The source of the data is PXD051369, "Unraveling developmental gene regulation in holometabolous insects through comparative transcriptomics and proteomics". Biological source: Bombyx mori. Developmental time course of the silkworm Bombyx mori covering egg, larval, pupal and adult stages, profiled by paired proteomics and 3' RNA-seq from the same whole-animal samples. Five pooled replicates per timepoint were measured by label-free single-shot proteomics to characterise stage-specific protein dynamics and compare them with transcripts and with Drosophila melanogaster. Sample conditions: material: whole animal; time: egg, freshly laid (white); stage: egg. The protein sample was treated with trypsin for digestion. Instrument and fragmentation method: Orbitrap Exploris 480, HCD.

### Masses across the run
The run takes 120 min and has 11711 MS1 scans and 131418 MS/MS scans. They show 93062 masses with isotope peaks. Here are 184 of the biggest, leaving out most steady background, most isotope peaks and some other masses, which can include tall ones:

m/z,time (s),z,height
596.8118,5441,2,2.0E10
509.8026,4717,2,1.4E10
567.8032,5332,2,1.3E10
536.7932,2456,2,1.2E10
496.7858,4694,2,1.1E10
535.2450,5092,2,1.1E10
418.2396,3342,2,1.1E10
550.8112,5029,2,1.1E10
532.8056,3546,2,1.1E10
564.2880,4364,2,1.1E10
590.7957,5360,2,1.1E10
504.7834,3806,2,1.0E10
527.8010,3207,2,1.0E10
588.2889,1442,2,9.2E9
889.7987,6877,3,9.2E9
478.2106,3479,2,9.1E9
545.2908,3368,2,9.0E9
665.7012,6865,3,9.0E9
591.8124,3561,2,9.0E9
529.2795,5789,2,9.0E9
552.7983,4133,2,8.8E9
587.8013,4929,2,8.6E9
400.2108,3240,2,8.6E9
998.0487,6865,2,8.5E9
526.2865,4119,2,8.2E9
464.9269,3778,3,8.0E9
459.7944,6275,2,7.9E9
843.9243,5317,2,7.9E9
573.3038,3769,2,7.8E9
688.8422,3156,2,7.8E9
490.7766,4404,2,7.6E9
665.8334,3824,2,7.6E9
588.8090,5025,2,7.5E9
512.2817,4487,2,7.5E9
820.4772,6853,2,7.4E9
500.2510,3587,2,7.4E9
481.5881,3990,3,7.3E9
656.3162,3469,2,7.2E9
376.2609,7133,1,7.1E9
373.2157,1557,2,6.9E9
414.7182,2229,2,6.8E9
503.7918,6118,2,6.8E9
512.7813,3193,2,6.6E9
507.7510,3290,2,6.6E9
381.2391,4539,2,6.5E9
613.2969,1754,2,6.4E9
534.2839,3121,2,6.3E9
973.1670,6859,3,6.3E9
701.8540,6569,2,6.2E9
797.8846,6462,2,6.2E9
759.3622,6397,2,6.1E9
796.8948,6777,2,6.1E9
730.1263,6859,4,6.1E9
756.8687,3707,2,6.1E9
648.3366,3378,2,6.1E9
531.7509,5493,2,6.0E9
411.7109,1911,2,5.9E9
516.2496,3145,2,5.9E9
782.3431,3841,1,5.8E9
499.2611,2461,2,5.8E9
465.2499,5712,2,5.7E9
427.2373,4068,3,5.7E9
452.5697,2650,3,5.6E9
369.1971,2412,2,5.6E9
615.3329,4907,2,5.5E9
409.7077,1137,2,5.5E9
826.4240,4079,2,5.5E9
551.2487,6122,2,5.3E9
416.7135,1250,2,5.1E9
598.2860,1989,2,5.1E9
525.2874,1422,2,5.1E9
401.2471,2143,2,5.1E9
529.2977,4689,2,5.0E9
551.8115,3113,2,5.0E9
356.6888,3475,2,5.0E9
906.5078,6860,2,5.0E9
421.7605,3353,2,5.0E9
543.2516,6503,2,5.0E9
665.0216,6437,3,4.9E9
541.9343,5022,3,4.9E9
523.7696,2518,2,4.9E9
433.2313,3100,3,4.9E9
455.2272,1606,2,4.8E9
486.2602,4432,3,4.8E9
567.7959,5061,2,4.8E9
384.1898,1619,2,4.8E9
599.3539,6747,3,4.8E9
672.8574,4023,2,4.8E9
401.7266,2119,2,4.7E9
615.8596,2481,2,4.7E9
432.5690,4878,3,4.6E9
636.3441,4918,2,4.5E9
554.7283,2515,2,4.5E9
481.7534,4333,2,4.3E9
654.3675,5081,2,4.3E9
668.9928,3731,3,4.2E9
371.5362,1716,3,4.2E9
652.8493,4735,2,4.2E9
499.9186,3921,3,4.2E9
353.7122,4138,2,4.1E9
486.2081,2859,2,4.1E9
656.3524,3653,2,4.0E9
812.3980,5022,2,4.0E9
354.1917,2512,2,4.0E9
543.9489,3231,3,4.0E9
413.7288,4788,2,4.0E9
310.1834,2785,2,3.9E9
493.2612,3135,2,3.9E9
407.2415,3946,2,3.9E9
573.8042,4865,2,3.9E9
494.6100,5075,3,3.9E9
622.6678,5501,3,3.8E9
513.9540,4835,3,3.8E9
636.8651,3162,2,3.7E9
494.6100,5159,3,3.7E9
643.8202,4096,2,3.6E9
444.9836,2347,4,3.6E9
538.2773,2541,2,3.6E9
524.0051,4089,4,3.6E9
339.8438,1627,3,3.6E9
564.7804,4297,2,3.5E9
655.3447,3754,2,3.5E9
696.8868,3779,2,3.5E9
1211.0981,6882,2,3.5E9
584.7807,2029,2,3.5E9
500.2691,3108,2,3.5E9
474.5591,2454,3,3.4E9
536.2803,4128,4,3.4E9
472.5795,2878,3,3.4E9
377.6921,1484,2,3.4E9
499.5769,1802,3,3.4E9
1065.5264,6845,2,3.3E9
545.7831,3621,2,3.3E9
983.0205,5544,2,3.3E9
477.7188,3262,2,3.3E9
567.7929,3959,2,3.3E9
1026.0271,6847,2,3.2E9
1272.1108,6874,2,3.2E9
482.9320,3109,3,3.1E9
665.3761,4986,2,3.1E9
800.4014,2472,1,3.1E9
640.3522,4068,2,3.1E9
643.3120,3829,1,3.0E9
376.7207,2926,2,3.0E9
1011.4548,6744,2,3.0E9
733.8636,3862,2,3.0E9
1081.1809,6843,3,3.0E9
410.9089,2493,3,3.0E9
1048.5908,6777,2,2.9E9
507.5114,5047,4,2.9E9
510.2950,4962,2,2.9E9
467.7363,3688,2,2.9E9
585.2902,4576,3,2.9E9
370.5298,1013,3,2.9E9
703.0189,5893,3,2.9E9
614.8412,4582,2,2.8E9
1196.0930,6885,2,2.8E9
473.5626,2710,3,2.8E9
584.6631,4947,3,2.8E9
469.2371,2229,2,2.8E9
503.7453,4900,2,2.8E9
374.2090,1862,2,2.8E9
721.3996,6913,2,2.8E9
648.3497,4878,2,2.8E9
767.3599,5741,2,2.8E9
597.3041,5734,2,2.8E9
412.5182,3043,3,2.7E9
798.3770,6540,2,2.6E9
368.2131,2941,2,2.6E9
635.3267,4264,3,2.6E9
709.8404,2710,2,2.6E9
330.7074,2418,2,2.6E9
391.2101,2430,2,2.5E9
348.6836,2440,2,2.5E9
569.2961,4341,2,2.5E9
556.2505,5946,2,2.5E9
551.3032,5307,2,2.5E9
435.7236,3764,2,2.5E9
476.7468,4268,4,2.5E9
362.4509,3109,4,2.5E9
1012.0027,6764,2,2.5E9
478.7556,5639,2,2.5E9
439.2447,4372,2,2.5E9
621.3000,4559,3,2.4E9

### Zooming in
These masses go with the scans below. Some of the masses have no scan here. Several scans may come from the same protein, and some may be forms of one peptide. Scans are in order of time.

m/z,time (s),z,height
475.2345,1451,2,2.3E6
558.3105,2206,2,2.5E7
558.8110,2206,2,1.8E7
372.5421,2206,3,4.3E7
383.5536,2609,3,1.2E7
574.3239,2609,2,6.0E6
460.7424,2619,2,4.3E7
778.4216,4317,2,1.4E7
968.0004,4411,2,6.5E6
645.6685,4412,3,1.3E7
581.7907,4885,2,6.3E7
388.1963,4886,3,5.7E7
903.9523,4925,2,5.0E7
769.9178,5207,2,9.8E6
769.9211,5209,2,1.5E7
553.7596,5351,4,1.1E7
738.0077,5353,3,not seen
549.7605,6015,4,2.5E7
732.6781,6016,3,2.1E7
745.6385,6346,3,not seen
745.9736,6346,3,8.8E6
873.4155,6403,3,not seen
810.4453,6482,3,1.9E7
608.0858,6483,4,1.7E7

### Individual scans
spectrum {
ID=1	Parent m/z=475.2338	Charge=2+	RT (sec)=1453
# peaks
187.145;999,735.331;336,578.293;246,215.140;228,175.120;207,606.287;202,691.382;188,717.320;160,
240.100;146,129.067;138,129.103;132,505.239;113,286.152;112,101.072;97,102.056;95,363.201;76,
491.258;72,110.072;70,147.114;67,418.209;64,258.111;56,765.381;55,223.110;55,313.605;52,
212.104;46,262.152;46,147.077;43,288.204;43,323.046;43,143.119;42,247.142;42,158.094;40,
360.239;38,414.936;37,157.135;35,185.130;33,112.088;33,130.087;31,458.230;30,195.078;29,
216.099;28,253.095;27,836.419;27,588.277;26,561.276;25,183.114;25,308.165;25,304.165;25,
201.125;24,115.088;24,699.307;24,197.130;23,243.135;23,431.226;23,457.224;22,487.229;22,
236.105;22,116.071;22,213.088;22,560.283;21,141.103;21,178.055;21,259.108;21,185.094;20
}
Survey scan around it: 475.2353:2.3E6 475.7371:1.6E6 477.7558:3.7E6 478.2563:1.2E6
Call: TLDEQTSR
Confidence: 75%
Not ruled out: TLEDQTSR (prob. 20%)
Fragment assignments for the leading candidate: 175.120 (y1), 262.152 (y2), 363.201 (y3), 491.258 (y4), 735.331 (y6), 215.140 (b2), 158.094 (y1-NH3), 717.320 (y6-H2O), 197.130 (b2-H2O), 187.145 (a2), 240.100 (int(EQ-H2O)), 258.111 (int(EQ)), 101.072 (immonium Q), 102.056 (immonium E), 112.088 (immonium R-NH3)

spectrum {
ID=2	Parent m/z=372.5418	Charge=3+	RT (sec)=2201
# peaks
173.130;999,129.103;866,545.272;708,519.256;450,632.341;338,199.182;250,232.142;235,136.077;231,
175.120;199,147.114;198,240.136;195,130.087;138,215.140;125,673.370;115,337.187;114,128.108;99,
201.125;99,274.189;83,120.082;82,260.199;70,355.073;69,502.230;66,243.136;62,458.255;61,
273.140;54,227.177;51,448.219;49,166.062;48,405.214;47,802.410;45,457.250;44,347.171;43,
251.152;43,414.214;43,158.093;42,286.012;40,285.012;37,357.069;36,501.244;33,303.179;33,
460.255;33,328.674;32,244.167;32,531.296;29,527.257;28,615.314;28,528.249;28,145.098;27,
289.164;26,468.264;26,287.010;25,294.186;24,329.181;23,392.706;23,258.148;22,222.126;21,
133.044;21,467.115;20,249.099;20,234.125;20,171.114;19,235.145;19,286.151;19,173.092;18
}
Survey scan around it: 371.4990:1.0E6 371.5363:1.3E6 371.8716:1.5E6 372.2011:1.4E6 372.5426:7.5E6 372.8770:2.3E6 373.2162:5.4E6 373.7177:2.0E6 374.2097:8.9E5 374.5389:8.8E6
Call: SILEKPTDGR
Confidence: 99%
Fragment assignments: 175.120 (y1), 232.142 (y2), 347.171 (y3), 448.219 (y4), 545.272 (y5), 273.140 (y5^2+), 673.370 (y6), 337.187 (y6^2+), 802.410 (y7), 458.255 (y8^2+), 201.125 (b2), 158.093 (y1-NH3), 527.257 (y5-H2O), 528.249 (y5-NH3), 328.674 (y6-NH3^2+), 392.706 (y7-H2O^2+), 173.130 (a2), 199.182 (int(IL-CO)), 215.140 (int(LE-CO)), 227.177 (int(IL)), 240.136 (int(EK-H2O)), 243.136 (int(LE)), 258.148 (int(EK))

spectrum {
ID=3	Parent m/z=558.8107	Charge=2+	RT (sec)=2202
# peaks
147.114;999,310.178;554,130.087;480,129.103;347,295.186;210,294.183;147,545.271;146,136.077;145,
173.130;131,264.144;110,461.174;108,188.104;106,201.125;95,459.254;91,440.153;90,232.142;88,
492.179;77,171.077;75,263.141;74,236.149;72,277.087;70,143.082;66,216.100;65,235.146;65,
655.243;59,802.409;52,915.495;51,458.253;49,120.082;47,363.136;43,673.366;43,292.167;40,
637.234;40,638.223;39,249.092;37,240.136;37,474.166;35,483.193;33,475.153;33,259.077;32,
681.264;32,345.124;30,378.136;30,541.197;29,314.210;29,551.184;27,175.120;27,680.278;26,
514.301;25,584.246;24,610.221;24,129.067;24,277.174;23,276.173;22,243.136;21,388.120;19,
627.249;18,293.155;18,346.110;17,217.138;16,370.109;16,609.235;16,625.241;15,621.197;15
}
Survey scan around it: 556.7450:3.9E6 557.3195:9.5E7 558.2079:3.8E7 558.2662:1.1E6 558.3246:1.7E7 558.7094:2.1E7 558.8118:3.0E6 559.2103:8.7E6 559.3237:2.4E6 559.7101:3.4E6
Call: SILEKPTDGR picked at isotope +1
Confidence: 80%
Not ruled out: something unlisted (prob. 20%)
Fragment assignments: 175.120 (y1), 232.142 (y2), 545.271 (y5), 673.366 (y6), 802.409 (y7), 915.495 (y8), 458.253 (y8^2+), 201.125 (b2), 314.210 (b3), 277.174 (b5-H2O^2+), 173.130 (a2)

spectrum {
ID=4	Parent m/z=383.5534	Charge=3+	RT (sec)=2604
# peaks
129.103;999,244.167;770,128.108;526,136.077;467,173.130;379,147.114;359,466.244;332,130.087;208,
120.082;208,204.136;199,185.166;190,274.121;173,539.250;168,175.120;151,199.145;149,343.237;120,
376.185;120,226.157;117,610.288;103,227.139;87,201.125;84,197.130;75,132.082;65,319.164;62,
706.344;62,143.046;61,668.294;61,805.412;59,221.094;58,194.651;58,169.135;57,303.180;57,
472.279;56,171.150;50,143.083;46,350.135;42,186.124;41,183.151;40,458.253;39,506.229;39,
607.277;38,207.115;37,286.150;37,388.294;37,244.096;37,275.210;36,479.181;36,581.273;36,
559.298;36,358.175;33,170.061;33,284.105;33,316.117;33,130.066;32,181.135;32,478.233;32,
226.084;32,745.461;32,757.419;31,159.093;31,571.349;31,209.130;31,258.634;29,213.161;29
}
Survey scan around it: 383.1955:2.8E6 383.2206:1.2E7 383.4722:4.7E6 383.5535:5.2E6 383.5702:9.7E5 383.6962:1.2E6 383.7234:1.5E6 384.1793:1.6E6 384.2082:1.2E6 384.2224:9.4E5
Call: VKYGEEVVPK picked at isotope +1
Confidence: 99%
Fragment assignments: 147.114 (y1), 244.167 (y2), 343.237 (y3), 571.349 (y5), 757.419 (y7), 706.344 (b6), 805.412 (b7), 129.103 (y1-H2O), 130.087 (y1-NH3), 226.157 (y2-H2O), 227.139 (y2-NH3), 316.117 (int(GEE)), 350.135 (int(YGE)), 478.233 (int(KYGE)), 479.181 (int(YGEE)), 136.077 (immonium Y)

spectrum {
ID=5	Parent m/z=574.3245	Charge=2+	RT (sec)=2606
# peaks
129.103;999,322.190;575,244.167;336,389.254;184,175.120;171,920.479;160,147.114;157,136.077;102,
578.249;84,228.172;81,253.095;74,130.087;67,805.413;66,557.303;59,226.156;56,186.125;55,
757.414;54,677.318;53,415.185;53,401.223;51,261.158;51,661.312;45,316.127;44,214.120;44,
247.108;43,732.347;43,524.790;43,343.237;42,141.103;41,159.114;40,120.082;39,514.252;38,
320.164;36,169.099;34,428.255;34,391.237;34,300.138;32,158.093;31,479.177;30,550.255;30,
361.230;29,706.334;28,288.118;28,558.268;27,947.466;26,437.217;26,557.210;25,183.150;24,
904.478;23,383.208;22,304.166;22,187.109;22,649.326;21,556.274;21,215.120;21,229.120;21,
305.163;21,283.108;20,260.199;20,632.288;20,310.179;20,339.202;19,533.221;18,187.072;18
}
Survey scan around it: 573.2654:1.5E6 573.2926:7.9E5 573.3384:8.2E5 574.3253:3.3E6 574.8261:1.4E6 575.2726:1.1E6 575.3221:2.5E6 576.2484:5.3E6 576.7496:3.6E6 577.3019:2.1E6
Call: VKYGEEVVPK
Confidence: 99%
Fragment assignments: 147.114 (y1), 244.167 (y2), 343.237 (y3), 757.414 (y7), 920.479 (y8), 524.790 (y9^2+), 228.172 (b2), 391.237 (b3), 805.413 (b7), 904.478 (b8), 129.103 (y1-H2O), 130.087 (y1-NH3), 226.156 (y2-H2O), 415.185 (int(GEEV)), 479.177 (int(YGEE)), 136.077 (immonium Y)

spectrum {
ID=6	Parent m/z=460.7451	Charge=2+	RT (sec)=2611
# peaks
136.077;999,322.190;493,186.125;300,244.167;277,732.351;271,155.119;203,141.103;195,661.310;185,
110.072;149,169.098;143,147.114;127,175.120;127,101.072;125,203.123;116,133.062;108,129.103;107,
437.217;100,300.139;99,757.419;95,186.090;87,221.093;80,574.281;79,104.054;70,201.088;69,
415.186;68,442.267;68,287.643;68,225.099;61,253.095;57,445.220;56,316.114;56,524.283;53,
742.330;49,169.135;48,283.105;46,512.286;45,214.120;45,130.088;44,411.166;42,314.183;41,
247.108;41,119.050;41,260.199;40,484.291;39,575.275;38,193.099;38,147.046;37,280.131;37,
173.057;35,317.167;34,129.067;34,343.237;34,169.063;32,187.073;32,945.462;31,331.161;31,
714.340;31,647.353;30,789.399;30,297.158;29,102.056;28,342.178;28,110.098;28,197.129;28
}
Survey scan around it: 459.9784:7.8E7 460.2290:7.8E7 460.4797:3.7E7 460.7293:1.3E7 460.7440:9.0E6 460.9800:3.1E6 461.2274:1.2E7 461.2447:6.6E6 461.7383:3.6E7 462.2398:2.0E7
Compared with scan 5, the neutral mass is about 227.16 Da lighter. Recurring here: scan 5's y1, y2, y3 and y7.
Call: YGEEVVPK
Confidence: 90%
Fragment assignments: 147.114 (y1), 244.167 (y2), 343.237 (y3), 757.419 (y7), 221.093 (b2), 129.103 (y1-H2O), 130.088 (y1-NH3), 193.099 (a2), 316.114 (int(GEE)), 415.186 (int(GEEV)), 102.056 (immonium E), 136.077 (immonium Y)

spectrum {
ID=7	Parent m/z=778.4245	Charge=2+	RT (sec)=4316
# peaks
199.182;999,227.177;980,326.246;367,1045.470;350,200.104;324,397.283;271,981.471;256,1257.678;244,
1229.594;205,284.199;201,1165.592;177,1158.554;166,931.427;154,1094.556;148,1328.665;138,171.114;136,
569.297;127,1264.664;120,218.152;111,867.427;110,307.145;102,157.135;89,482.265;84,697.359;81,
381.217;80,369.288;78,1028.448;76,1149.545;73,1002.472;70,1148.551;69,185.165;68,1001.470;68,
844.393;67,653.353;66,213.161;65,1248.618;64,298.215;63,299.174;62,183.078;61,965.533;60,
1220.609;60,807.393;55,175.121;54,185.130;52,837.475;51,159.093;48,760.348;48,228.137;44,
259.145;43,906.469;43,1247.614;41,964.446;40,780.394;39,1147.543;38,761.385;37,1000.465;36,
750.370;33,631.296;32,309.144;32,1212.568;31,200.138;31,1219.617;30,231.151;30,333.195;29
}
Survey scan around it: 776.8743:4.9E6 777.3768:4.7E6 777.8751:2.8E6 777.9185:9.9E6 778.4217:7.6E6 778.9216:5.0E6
Call: LIVAINSM[Oxidation]QSTYAK picked at isotope +1
Confidence: 90%
Fragment assignments: 218.152 (y2), 381.217 (y3), 482.265 (y4), 569.297 (y5), 697.359 (y6), 844.393 (y7), 931.427 (y8), 1045.470 (y9), 1158.554 (y10), 1229.594 (y11), 1328.665 (y12), 227.177 (b2), 326.246 (b3), 397.283 (b4), 780.394 (y7-CH4SO), 867.427 (y8-CH4SO), 981.471 (y9-CH4SO), 1028.448 (y9-NH3), 1094.556 (y10-CH4SO), 1165.592 (y11-CH4SO), 1212.568 (y11-NH3), 1264.664 (y12-CH4SO), 199.182 (a2), 369.288 (a4), 157.135 (int(AI-CO)), 171.114 (int(VA)), 185.130 (int(AI)), 185.165 (int(IV-CO)), 213.161 (int(IV)), 228.137 (int(IN)), 284.199 (int(IVA)), 299.174 (int(AIN))

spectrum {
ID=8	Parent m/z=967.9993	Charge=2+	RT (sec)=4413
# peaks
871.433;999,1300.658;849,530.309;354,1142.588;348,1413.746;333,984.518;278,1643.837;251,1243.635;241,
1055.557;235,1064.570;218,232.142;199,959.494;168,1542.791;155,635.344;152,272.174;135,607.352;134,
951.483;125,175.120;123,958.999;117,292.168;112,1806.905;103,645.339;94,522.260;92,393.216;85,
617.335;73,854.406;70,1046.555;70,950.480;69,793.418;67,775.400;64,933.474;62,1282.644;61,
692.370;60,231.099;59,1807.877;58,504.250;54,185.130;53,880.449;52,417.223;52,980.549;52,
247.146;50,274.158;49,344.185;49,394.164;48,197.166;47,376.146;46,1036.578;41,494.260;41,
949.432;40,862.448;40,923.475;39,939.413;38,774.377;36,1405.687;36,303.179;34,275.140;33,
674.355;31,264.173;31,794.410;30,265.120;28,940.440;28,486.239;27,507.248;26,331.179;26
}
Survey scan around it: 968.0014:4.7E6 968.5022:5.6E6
Call: KYTELGTSALPEDLNQR
Confidence: 99%
Fragment assignments: 175.120 (y1), 303.179 (y2), 417.223 (y3), 530.309 (y4), 645.339 (y5), 774.377 (y6), 871.433 (y7), 984.518 (y8), 1055.557 (y9), 1142.588 (y10), 1243.635 (y11), 1300.658 (y12), 1413.746 (y13), 1542.791 (y14), 1643.837 (y15), 1806.905 (y16), 292.168 (b2), 393.216 (b3), 522.260 (b4), 635.344 (b5), 692.370 (b6), 793.418 (b7), 880.449 (b8), 951.483 (b9), 1064.570 (b10), 1405.687 (b13), 854.406 (y7-NH3), 1282.644 (y12-H2O), 274.158 (b2-H2O), 275.140 (b2-NH3), 504.250 (b4-H2O), 617.335 (b5-H2O), 674.355 (b6-H2O), 775.400 (b7-H2O), 933.474 (b9-H2O), 1046.555 (b10-H2O), 264.173 (a2), 607.352 (a5), 1036.578 (a10), 958.999 (precursor-H2O^2+), 959.494 (precursor-NH3^2+), 185.130 (int(AL)), 231.099 (int(TE)), 265.120 (int(YT)), 344.185 (int(TEL)), 394.164 (int(YTE)), 507.248 (int(YTEL))

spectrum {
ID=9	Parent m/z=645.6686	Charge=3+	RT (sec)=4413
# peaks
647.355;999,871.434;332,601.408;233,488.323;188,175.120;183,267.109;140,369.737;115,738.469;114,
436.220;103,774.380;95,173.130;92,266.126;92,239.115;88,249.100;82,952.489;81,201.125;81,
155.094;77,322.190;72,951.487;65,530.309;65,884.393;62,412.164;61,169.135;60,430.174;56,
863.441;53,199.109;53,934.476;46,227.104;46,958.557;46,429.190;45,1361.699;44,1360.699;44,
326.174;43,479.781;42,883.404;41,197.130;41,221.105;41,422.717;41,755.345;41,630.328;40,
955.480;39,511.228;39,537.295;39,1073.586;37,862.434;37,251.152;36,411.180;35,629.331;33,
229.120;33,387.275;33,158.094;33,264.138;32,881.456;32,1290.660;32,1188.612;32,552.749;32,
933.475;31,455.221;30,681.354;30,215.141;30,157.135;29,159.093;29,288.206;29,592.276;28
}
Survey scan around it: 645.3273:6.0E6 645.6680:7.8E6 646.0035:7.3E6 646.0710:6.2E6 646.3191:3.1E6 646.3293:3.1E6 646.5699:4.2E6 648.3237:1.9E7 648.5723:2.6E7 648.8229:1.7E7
Same neutral mass as scan 8, in a different charge state and at about the same time. The peaks in common include that scan's b9, y1, y4, y6 and y7.
Call: KYTELGTSALPEDLNQR
Confidence: 90%
Fragment assignments: 175.120 (y1), 530.309 (y4), 774.380 (y6), 871.434 (y7), 436.220 (y7^2+), 951.487 (b9), 1290.660 (b12), 158.094 (y1-NH3), 862.434 (b8-H2O), 933.475 (b9-H2O)
Probably co-isolated: HQYPVEEHTVATDDGYHLTVLR/4 at m/z 645.82, with 266.126 (b2), 288.206 (y2), 387.275 (y3), 429.190 (b3), 488.323 (y4), 601.408 (y5), 738.469 (y6), 883.404 (b7), 958.557 (y8), 1073.586 (y9), 1188.612 (y10), 1360.699 (y12)

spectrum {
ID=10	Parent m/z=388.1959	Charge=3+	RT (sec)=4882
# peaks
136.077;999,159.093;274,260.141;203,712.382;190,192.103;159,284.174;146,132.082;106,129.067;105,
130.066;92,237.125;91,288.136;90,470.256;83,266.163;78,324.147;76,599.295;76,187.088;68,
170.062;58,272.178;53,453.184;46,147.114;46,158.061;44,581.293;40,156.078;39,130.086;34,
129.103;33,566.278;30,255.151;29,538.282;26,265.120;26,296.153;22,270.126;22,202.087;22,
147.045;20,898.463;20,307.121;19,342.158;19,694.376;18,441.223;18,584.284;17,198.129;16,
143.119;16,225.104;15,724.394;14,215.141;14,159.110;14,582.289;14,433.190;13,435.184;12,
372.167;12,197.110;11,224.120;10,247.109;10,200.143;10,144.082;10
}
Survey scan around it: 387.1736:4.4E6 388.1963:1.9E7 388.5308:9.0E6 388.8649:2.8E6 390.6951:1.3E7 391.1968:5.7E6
Call: YTWLEWHK
Confidence: 99%
Fragment assignments: 147.114 (y1), 284.174 (y2), 470.256 (y3), 599.295 (y4), 712.382 (y5), 898.463 (y6), 265.120 (b2), 129.103 (y1-H2O), 130.086 (y1-NH3), 266.163 (y2-H2O), 581.293 (y4-H2O), 694.376 (y5-H2O), 441.223 (y6-NH3^2+), 247.109 (b2-H2O), 433.190 (b3-H2O), 237.125 (a2), 260.141 (int(TW-CO)), 270.126 (int(TW-H2O)), 288.136 (int(TW)), 296.153 (int(WH-CO)), 324.147 (int(WH)), 566.278 (int(LEWH)), 136.077 (immonium Y), 159.093 (immonium W)

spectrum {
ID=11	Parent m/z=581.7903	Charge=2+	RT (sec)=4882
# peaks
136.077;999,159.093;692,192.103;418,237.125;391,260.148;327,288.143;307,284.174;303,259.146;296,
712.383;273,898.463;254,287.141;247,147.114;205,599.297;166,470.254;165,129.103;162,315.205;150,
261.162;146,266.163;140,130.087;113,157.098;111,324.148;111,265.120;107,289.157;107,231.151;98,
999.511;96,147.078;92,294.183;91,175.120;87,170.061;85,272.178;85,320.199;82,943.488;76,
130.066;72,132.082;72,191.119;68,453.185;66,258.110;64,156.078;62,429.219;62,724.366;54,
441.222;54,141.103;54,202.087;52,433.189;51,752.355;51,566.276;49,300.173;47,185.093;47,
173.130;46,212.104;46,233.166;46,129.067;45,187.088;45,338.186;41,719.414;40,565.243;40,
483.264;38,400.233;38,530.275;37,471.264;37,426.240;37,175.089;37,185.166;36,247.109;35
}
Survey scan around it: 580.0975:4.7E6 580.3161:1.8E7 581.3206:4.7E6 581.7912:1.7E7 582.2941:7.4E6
Same neutral mass as scan 10, at another charge and at about the same time. Recurring here: that scan's b2, y1, y2, y3, y4, y5 and y6.
Call: YTWLEWHK
Confidence: 99%
Fragment assignments: 147.114 (y1), 284.174 (y2), 470.254 (y3), 599.297 (y4), 712.383 (y5), 898.463 (y6), 999.511 (y7), 265.120 (b2), 129.103 (y1-H2O), 130.087 (y1-NH3), 266.163 (y2-H2O), 441.222 (y6-NH3^2+), 247.109 (b2-H2O), 433.189 (b3-H2O), 237.125 (a2), 272.178 (int(WL-CO)), 300.173 (int(WL)), 324.148 (int(WH)), 429.219 (int(WLE)), 566.276 (int(LEWH)), 136.077 (immonium Y), 159.093 (immonium W)

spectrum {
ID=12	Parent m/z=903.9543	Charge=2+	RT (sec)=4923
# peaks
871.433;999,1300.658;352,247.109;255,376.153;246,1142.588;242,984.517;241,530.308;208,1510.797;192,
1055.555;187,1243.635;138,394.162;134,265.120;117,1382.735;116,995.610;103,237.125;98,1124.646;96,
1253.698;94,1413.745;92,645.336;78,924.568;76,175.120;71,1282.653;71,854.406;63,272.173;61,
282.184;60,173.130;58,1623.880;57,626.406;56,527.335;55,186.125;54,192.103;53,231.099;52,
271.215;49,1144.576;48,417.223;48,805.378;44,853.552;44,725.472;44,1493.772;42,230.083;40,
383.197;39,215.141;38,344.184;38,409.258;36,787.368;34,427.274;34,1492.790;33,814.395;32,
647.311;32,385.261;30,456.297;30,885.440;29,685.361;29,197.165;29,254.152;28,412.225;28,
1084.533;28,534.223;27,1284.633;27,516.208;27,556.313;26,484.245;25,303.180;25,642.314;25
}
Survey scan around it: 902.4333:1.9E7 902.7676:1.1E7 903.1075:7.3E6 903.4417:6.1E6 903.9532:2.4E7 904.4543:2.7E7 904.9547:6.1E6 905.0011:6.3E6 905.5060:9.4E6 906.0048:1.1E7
Relative to scan 9, this peptide measures about 128.09 Da lighter. Recurring here: that scan's y1, y4 and y7.
Call: YTELGTSALPEDLNQR
Confidence: 99%
Fragment assignments: 175.120 (y1), 303.180 (y2), 417.223 (y3), 530.308 (y4), 645.336 (y5), 871.433 (y7), 984.517 (y8), 1055.555 (y9), 1142.588 (y10), 1243.635 (y11), 1300.658 (y12), 1413.745 (y13), 265.120 (b2), 394.162 (b3), 854.406 (y7-NH3), 484.245 (y8-NH3^2+), 1282.653 (y12-H2O), 642.314 (y12-NH3^2+), 247.109 (b2-H2O), 376.153 (b3-H2O), 647.311 (b6-H2O), 805.378 (b8-H2O), 237.125 (a2), 231.099 (int(TE)), 282.184 (int(ALP)), 344.184 (int(TEL))

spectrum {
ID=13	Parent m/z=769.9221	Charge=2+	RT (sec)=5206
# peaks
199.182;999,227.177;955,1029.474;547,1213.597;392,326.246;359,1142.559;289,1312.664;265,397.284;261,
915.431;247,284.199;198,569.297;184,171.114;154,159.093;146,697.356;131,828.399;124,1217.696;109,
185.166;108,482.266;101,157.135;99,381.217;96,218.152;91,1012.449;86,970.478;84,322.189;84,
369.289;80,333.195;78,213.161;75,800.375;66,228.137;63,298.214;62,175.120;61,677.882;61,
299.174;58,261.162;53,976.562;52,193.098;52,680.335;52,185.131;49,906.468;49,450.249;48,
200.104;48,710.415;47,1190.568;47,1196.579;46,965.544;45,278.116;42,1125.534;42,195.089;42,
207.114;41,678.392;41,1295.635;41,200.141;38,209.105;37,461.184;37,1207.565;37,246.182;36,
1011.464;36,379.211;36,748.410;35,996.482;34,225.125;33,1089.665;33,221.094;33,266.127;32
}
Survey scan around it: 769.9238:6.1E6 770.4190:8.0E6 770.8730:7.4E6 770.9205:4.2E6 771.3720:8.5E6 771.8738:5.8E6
Call: LIVAINSMQSTYAK
Confidence: 99%
Fragment assignments: 218.152 (y2), 381.217 (y3), 482.266 (y4), 569.297 (y5), 697.356 (y6), 828.399 (y7), 915.431 (y8), 1029.474 (y9), 1142.559 (y10), 1213.597 (y11), 1312.664 (y12), 227.177 (b2), 326.246 (b3), 397.284 (b4), 200.141 (y2-H2O), 680.335 (y6-NH3), 1011.464 (y9-H2O), 1012.449 (y9-NH3), 1125.534 (y10-NH3), 1196.579 (y11-NH3), 1295.635 (y12-NH3), 199.182 (a2), 369.289 (a4), 157.135 (int(AI-CO)), 171.114 (int(VA)), 185.131 (int(AI)), 185.166 (int(IV-CO)), 213.161 (int(IV)), 228.137 (int(IN)), 284.199 (int(IVA)), 299.174 (int(AIN)), 461.184 (int(NSMQ))

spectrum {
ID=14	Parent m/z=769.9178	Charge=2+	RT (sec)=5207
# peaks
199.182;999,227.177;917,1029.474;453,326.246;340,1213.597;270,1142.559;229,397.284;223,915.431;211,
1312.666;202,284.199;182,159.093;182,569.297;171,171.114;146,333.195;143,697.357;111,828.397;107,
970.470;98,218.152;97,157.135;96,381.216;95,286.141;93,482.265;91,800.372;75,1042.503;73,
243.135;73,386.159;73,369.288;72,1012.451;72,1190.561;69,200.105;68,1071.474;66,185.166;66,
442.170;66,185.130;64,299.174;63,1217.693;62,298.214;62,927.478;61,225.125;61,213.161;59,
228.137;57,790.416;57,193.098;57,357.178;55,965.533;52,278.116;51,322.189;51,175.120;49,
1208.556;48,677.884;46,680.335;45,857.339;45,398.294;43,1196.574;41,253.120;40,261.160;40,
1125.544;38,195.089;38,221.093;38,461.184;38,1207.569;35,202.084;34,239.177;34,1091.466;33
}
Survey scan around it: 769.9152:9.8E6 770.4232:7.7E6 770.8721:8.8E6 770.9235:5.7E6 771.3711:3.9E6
The same precursor as scan 13 and at about the same time. The peaks in common include scan 13's y5, y6, y7, y8, y9, y10, y11 and y12.
Call: LIVAINSMQSTYAK
Confidence: 99%
Fragment assignments: 218.152 (y2), 381.216 (y3), 482.265 (y4), 569.297 (y5), 697.357 (y6), 828.397 (y7), 915.431 (y8), 1029.474 (y9), 1142.559 (y10), 1213.597 (y11), 1312.666 (y12), 227.177 (b2), 326.246 (b3), 397.284 (b4), 680.335 (y6-NH3), 1012.451 (y9-NH3), 1196.574 (y11-NH3), 199.182 (a2), 369.288 (a4), 157.135 (int(AI-CO)), 171.114 (int(VA)), 185.130 (int(AI)), 185.166 (int(IV-CO)), 202.084 (int(NS)), 213.161 (int(IV)), 228.137 (int(IN)), 284.199 (int(IVA)), 299.174 (int(AIN)), 461.184 (int(NSMQ))

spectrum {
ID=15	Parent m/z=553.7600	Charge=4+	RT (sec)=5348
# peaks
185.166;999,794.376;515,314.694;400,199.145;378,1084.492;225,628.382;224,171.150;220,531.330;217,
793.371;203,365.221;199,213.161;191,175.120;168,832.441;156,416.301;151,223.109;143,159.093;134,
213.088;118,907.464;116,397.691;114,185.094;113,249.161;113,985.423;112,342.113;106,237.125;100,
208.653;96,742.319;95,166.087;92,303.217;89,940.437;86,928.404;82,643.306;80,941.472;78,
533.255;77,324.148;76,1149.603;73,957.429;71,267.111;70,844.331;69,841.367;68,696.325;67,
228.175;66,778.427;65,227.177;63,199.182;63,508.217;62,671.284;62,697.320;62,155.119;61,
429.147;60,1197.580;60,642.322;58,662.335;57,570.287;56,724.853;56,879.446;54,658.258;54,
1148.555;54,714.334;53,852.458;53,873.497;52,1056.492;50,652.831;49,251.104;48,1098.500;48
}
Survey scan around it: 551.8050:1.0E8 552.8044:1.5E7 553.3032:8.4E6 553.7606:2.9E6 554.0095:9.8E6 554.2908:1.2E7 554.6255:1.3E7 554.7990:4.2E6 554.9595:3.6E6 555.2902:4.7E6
Call: ETM[Oxidation]SYLWHEFEDPDLKR
Confidence: 90%
Fragment assignments: 175.120 (y1), 303.217 (y2), 416.301 (y3), 208.653 (y3^2+), 531.330 (y4), 628.382 (y5), 314.694 (y5^2+), 1148.555 (y9), 643.306 (y10^2+), 841.367 (b13^2+), 213.088 (b2-H2O), 159.093 (immonium W)

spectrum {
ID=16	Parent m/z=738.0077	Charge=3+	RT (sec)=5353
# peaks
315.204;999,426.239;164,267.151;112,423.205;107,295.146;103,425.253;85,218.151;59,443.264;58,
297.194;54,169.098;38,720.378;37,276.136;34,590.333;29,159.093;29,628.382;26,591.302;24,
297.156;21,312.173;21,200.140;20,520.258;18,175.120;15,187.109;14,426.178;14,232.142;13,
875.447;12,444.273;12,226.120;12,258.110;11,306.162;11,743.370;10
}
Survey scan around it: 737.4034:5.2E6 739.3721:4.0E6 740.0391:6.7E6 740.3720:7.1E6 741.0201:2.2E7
Call: ETM[Oxidation]SYLWHEFEDPDLKR
Confidence: 60%
Not ruled out: something unlisted (prob. 40%)
Fragment assignments: 175.120 (y1), 628.382 (y5), 200.140 (y3-NH3^2+), 159.093 (immonium W)

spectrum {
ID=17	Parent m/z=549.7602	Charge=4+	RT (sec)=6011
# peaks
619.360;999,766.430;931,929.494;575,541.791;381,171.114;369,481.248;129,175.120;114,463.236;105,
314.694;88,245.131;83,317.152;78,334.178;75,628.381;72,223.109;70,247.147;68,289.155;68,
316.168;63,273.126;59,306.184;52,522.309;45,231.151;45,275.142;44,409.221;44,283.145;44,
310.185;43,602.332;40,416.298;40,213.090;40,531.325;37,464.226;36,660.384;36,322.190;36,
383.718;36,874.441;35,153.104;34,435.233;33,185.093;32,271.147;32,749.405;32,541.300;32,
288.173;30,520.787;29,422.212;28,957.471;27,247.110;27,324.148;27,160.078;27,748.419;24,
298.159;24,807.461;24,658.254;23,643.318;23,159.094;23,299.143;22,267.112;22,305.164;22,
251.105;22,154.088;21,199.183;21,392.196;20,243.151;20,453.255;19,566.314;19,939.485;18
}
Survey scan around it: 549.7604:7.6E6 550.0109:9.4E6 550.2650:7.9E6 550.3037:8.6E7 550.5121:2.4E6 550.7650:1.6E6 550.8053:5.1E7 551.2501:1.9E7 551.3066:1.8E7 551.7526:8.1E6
Relative to scan 15, this peptide measures about 16.00 Da lighter. Shared peaks include scan 15's y1, y3, y4, y5, y5^2+ and y10^2+.
Call: ETMSYLWHEFEDPDLKR
Confidence: 90%
Fragment assignments: 175.120 (y1), 416.298 (y3), 531.325 (y4), 628.381 (y5), 314.694 (y5^2+), 643.318 (y10^2+), 874.441 (y13^2+), 306.184 (y5-NH3^2+), 213.090 (b2-H2O), 159.094 (immonium W)

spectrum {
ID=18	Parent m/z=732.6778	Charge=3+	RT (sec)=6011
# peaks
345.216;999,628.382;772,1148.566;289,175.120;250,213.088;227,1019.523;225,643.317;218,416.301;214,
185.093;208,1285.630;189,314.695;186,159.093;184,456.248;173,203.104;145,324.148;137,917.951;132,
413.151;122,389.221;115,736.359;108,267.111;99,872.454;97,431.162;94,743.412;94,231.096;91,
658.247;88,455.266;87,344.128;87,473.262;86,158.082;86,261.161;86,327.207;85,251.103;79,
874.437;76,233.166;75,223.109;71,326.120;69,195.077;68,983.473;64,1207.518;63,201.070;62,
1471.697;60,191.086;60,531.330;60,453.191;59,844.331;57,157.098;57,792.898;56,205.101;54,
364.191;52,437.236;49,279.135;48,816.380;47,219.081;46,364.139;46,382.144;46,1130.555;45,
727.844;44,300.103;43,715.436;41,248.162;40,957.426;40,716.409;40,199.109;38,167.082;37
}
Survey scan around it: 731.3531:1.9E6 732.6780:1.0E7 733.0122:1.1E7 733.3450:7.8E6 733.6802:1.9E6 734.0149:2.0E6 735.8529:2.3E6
The same neutral mass as scan 17, at another charge and at about the same time. The peaks in common include scan 17's y1, y3, y4, y5, y5^2+, y10^2+ and y13^2+.
Call: ETMSYLWHEFEDPDLKR
Confidence: 99%
Fragment assignments: 175.120 (y1), 416.301 (y3), 531.330 (y4), 628.382 (y5), 314.695 (y5^2+), 743.412 (y6), 872.454 (y7), 1019.523 (y8), 1148.566 (y9), 1285.630 (y10), 643.317 (y10^2+), 1471.697 (y11), 736.359 (y11^2+), 792.898 (y12^2+), 874.437 (y13^2+), 917.951 (y14^2+), 983.473 (y15^2+), 231.096 (b2), 1130.555 (y9-H2O), 727.844 (y11-NH3^2+), 213.088 (b2-H2O), 344.128 (b3-H2O), 431.162 (b4-H2O), 203.104 (a2), 191.086 (int(MS-CO)), 201.070 (int(MS-H2O)), 219.081 (int(MS)), 223.109 (int(SY-CO)), 251.103 (int(SY)), 267.111 (int(HE)), 324.148 (int(WH)), 364.191 (int(SYL)), 382.144 (int(MSY)), 453.191 (int(WHE)), 159.093 (immonium W)

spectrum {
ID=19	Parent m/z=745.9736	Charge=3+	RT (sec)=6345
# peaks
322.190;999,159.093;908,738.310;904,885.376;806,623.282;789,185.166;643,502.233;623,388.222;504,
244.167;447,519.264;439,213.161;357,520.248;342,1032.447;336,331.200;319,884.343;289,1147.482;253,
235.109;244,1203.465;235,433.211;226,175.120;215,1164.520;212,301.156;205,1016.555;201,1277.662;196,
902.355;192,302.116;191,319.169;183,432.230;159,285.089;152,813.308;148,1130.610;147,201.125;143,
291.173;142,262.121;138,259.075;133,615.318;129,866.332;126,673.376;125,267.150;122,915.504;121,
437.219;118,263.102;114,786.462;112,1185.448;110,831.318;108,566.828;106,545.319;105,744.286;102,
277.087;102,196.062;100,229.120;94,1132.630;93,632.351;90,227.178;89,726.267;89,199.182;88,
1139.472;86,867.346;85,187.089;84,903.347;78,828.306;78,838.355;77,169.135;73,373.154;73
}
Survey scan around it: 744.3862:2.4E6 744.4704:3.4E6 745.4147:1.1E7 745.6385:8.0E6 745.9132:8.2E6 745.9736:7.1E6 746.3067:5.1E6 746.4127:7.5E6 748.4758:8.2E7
Call: EM[Oxidation]VC[Carbamidomethyl]HASAWDFFDGEDFR picked at isotope +1
Confidence: 99%
Fragment assignments: 175.120 (y1), 322.190 (y2), 437.219 (y3), 623.282 (y5), 738.310 (y6), 885.376 (y7), 1032.447 (y8), 1147.482 (y9), 277.087 (b2), 744.286 (b6), 831.318 (b7), 902.355 (b8), 1203.465 (b10), 259.075 (b2-H2O), 813.308 (b7-H2O), 838.355 (b8-CH4SO), 884.343 (b8-H2O), 1139.472 (b10-CH4SO), 1185.448 (b10-H2O), 235.109 (int(DF-CO)), 263.102 (int(DF)), 302.116 (int(WD)), 373.154 (int(AWD)), 159.093 (immonium W)

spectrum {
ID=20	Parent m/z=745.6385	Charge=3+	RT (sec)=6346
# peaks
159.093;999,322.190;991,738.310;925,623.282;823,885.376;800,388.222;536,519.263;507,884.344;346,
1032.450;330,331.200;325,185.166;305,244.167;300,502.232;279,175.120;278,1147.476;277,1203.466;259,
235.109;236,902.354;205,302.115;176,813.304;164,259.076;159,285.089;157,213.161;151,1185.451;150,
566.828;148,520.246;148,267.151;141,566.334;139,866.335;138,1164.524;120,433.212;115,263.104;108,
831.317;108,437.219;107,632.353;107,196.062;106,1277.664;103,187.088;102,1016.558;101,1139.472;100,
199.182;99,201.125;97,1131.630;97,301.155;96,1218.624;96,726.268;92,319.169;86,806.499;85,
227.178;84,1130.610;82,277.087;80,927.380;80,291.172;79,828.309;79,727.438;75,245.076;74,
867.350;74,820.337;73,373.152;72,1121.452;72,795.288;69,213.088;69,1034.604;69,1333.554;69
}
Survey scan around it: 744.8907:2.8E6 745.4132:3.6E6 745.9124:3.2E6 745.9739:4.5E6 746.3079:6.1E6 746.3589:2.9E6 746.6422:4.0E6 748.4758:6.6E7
Call: EM[Oxidation]VC[Carbamidomethyl]HASAWDFFDGEDFR
Confidence: 99%
Fragment assignments: 175.120 (y1), 322.190 (y2), 437.219 (y3), 623.282 (y5), 738.310 (y6), 885.376 (y7), 1032.450 (y8), 1147.476 (y9), 1333.554 (y10), 277.087 (b2), 831.317 (b7), 902.354 (b8), 1203.466 (b10), 213.088 (b2-CH4SO), 259.076 (b2-H2O), 726.268 (b6-H2O), 813.304 (b7-H2O), 884.344 (b8-H2O), 1139.472 (b10-CH4SO), 1185.451 (b10-H2O), 235.109 (int(DF-CO)), 245.076 (int(ED)), 263.104 (int(DF)), 302.115 (int(WD)), 373.152 (int(AWD)), 159.093 (immonium W)

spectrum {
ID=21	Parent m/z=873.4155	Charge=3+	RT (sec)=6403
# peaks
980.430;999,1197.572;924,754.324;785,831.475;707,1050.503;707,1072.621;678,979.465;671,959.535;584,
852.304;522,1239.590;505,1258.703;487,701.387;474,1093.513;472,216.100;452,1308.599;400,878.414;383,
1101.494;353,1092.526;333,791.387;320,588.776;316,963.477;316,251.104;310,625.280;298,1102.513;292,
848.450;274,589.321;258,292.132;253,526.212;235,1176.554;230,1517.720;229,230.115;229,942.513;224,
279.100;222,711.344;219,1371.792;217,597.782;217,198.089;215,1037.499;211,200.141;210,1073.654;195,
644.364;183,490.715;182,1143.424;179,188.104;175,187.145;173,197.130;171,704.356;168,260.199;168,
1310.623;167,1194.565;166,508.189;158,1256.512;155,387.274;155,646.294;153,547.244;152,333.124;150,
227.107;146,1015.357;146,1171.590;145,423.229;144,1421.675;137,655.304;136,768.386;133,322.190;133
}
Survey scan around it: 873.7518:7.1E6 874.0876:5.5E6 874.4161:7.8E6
Call: C[Carbamidomethyl]DLHVEPEITNIFATSSDAEELK
Confidence: 99%
Fragment assignments: 260.199 (y2), 589.321 (y5), 704.356 (y6), 791.387 (y7), 878.414 (y8), 979.465 (y9), 1050.503 (y10), 1197.572 (y11), 526.212 (b4), 625.280 (b5), 754.324 (b6), 980.430 (b8), 490.715 (b8^2+), 1093.513 (b9), 1194.565 (b10), 597.782 (b10^2+), 1308.599 (b11), 1421.675 (b12), 711.344 (b12^2+), 1176.554 (b10-H2O), 588.776 (b10-H2O^2+), 646.294 (b11-NH3^2+), 188.104 (int(TN-CO)), 198.089 (int(TN-H2O)), 216.100 (int(TN))

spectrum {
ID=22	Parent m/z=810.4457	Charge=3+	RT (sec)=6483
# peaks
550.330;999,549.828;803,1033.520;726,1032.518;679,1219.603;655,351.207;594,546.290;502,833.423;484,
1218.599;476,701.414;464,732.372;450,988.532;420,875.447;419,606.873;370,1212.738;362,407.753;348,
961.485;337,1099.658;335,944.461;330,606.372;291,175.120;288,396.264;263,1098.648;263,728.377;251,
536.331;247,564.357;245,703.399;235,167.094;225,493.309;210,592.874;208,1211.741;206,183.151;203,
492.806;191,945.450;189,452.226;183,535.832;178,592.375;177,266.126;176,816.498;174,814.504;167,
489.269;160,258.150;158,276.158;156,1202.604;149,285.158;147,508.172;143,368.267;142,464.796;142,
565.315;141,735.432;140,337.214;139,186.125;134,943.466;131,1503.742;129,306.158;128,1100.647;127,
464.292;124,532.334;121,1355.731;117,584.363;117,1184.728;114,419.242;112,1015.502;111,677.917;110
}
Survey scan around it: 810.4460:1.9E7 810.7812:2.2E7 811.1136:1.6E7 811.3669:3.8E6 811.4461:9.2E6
Call: KGPIPAHLLGNIWAQTWGNVEK
Confidence: 99%
Fragment assignments: 276.158 (y2), 489.269 (y4), 546.290 (y5), 732.372 (y6), 833.423 (y7), 961.485 (y8), 1032.518 (y9), 1218.599 (y10), 186.125 (b2), 396.264 (b4), 564.357 (b6), 701.414 (b7), 351.207 (b7^2+), 814.504 (b8), 407.753 (b8^2+), 464.292 (b9^2+), 492.806 (b10^2+), 1098.648 (b11), 549.828 (b11^2+), 1211.741 (b12), 606.372 (b12^2+), 258.150 (y2-H2O), 943.466 (y8-H2O), 944.461 (y8-NH3), 1015.502 (y9-NH3), 368.267 (a4), 285.158 (int(LGN)), 306.158 (int(PAH)), 419.242 (int(IPAH)), 464.796 (b9^2+ M+1), 493.309 (b10^2+ M+1), 550.330 (b11^2+ M+1), 606.873 (b12^2+ M+1), 1033.520 (y9 M+1), 1099.658 (b11 M+1), 1219.603 (y10 M+1)

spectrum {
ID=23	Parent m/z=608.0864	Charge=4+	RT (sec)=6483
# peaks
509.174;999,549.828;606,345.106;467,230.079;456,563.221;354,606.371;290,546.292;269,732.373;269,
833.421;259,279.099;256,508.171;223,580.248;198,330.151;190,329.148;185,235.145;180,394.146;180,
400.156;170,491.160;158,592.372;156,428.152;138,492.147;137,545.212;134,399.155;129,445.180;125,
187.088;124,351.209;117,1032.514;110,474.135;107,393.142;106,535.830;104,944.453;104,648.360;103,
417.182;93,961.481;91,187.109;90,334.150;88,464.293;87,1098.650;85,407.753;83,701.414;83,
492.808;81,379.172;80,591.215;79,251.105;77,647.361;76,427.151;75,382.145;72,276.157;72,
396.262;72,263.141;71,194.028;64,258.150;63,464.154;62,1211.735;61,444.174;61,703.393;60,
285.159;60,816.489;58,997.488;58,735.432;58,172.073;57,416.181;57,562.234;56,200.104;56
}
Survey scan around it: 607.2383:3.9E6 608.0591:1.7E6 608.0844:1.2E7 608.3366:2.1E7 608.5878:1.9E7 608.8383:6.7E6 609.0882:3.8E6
Same neutral mass as scan 22, in a different charge state and at about the same time. The peaks in common include scan 22's b12, b12^2+, y2, y5, y6, y7, y8 and y9.
Call: KGPIPAHLLGNIWAQTWGNVEK
Confidence: 99%
Fragment assignments: 276.157 (y2), 546.292 (y5), 732.373 (y6), 833.421 (y7), 961.481 (y8), 1032.514 (y9), 396.262 (b4), 701.414 (b7), 351.209 (b7^2+), 407.753 (b8^2+), 464.293 (b9^2+), 492.808 (b10^2+), 1098.650 (b11), 549.828 (b11^2+), 1211.735 (b12), 606.371 (b12^2+), 258.150 (y2-H2O), 944.453 (y8-NH3), 285.159 (int(LGN))

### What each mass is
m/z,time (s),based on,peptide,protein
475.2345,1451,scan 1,TLDEQTSR (uncertain),"Angiotensin-converting enzyme (B9X255), if the peptide is right"
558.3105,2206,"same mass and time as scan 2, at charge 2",SILEKPTDGR,Angiotensin-converting enzyme (B9X255)
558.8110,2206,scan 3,SILEKPTDGR picked at isotope +1 (uncertain),"Angiotensin-converting enzyme (B9X255), if the peptide is right"
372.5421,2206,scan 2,SILEKPTDGR,Angiotensin-converting enzyme (B9X255)
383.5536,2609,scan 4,VKYGEEVVPK picked at isotope +1,Angiotensin-converting enzyme (B9X255)
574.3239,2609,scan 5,VKYGEEVVPK,Angiotensin-converting enzyme (B9X255)
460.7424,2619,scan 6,YGEEVVPK,Angiotensin-converting enzyme (B9X255)
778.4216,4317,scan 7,LIVAINSM[Oxidation]QSTYAK picked at isotope +1,Angiotensin-converting enzyme (B9X255)
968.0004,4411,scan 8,KYTELGTSALPEDLNQR,Angiotensin-converting enzyme (B9X255)
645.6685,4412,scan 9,KYTELGTSALPEDLNQR,Angiotensin-converting enzyme (B9X255)
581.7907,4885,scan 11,YTWLEWHK,Angiotensin-converting enzyme (B9X255)
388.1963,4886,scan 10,YTWLEWHK,Angiotensin-converting enzyme (B9X255)
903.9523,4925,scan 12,YTELGTSALPEDLNQR,Angiotensin-converting enzyme (B9X255)
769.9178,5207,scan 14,LIVAINSMQSTYAK,Angiotensin-converting enzyme (B9X255)
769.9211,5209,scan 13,LIVAINSMQSTYAK,Angiotensin-converting enzyme (B9X255)
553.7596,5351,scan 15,ETM[Oxidation]SYLWHEFEDPDLKR,Angiotensin-converting enzyme (B9X255)
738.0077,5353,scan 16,ETM[Oxidation]SYLWHEFEDPDLKR (uncertain),"Angiotensin-converting enzyme (B9X255), if the peptide is right"
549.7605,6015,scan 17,ETMSYLWHEFEDPDLKR,Angiotensin-converting enzyme (B9X255)
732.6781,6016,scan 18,ETMSYLWHEFEDPDLKR,Angiotensin-converting enzyme (B9X255)
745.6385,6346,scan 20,EM[Oxidation]VC[Carbamidomethyl]HASAWDFFDGEDFR,Angiotensin-converting enzyme (B9X255)
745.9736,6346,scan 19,EM[Oxidation]VC[Carbamidomethyl]HASAWDFFDGEDFR picked at isotope +1,Angiotensin-converting enzyme (B9X255)
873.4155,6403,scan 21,C[Carbamidomethyl]DLHVEPEITNIFATSSDAEELK,Angiotensin-converting enzyme (B9X255)
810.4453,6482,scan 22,KGPIPAHLLGNIWAQTWGNVEK,Angiotensin-converting enzyme (B9X255)
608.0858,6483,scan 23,KGPIPAHLLGNIWAQTWGNVEK,Angiotensin-converting enzyme (B9X255)

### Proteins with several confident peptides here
- Scans 2, 4, 5, 6, 7, 8, 9, 10, 11, 12, 13, 14, 15, 17, 18, 19, 20, 21, 22 and 23: 11 peptides of Angiotensin-converting enzyme (B9X255). These scans cover residues 89-105, 109-139, 151-181, 251-282 and 333-360 of its 647 residues. Scans 1, 3 and 16 may belong here too.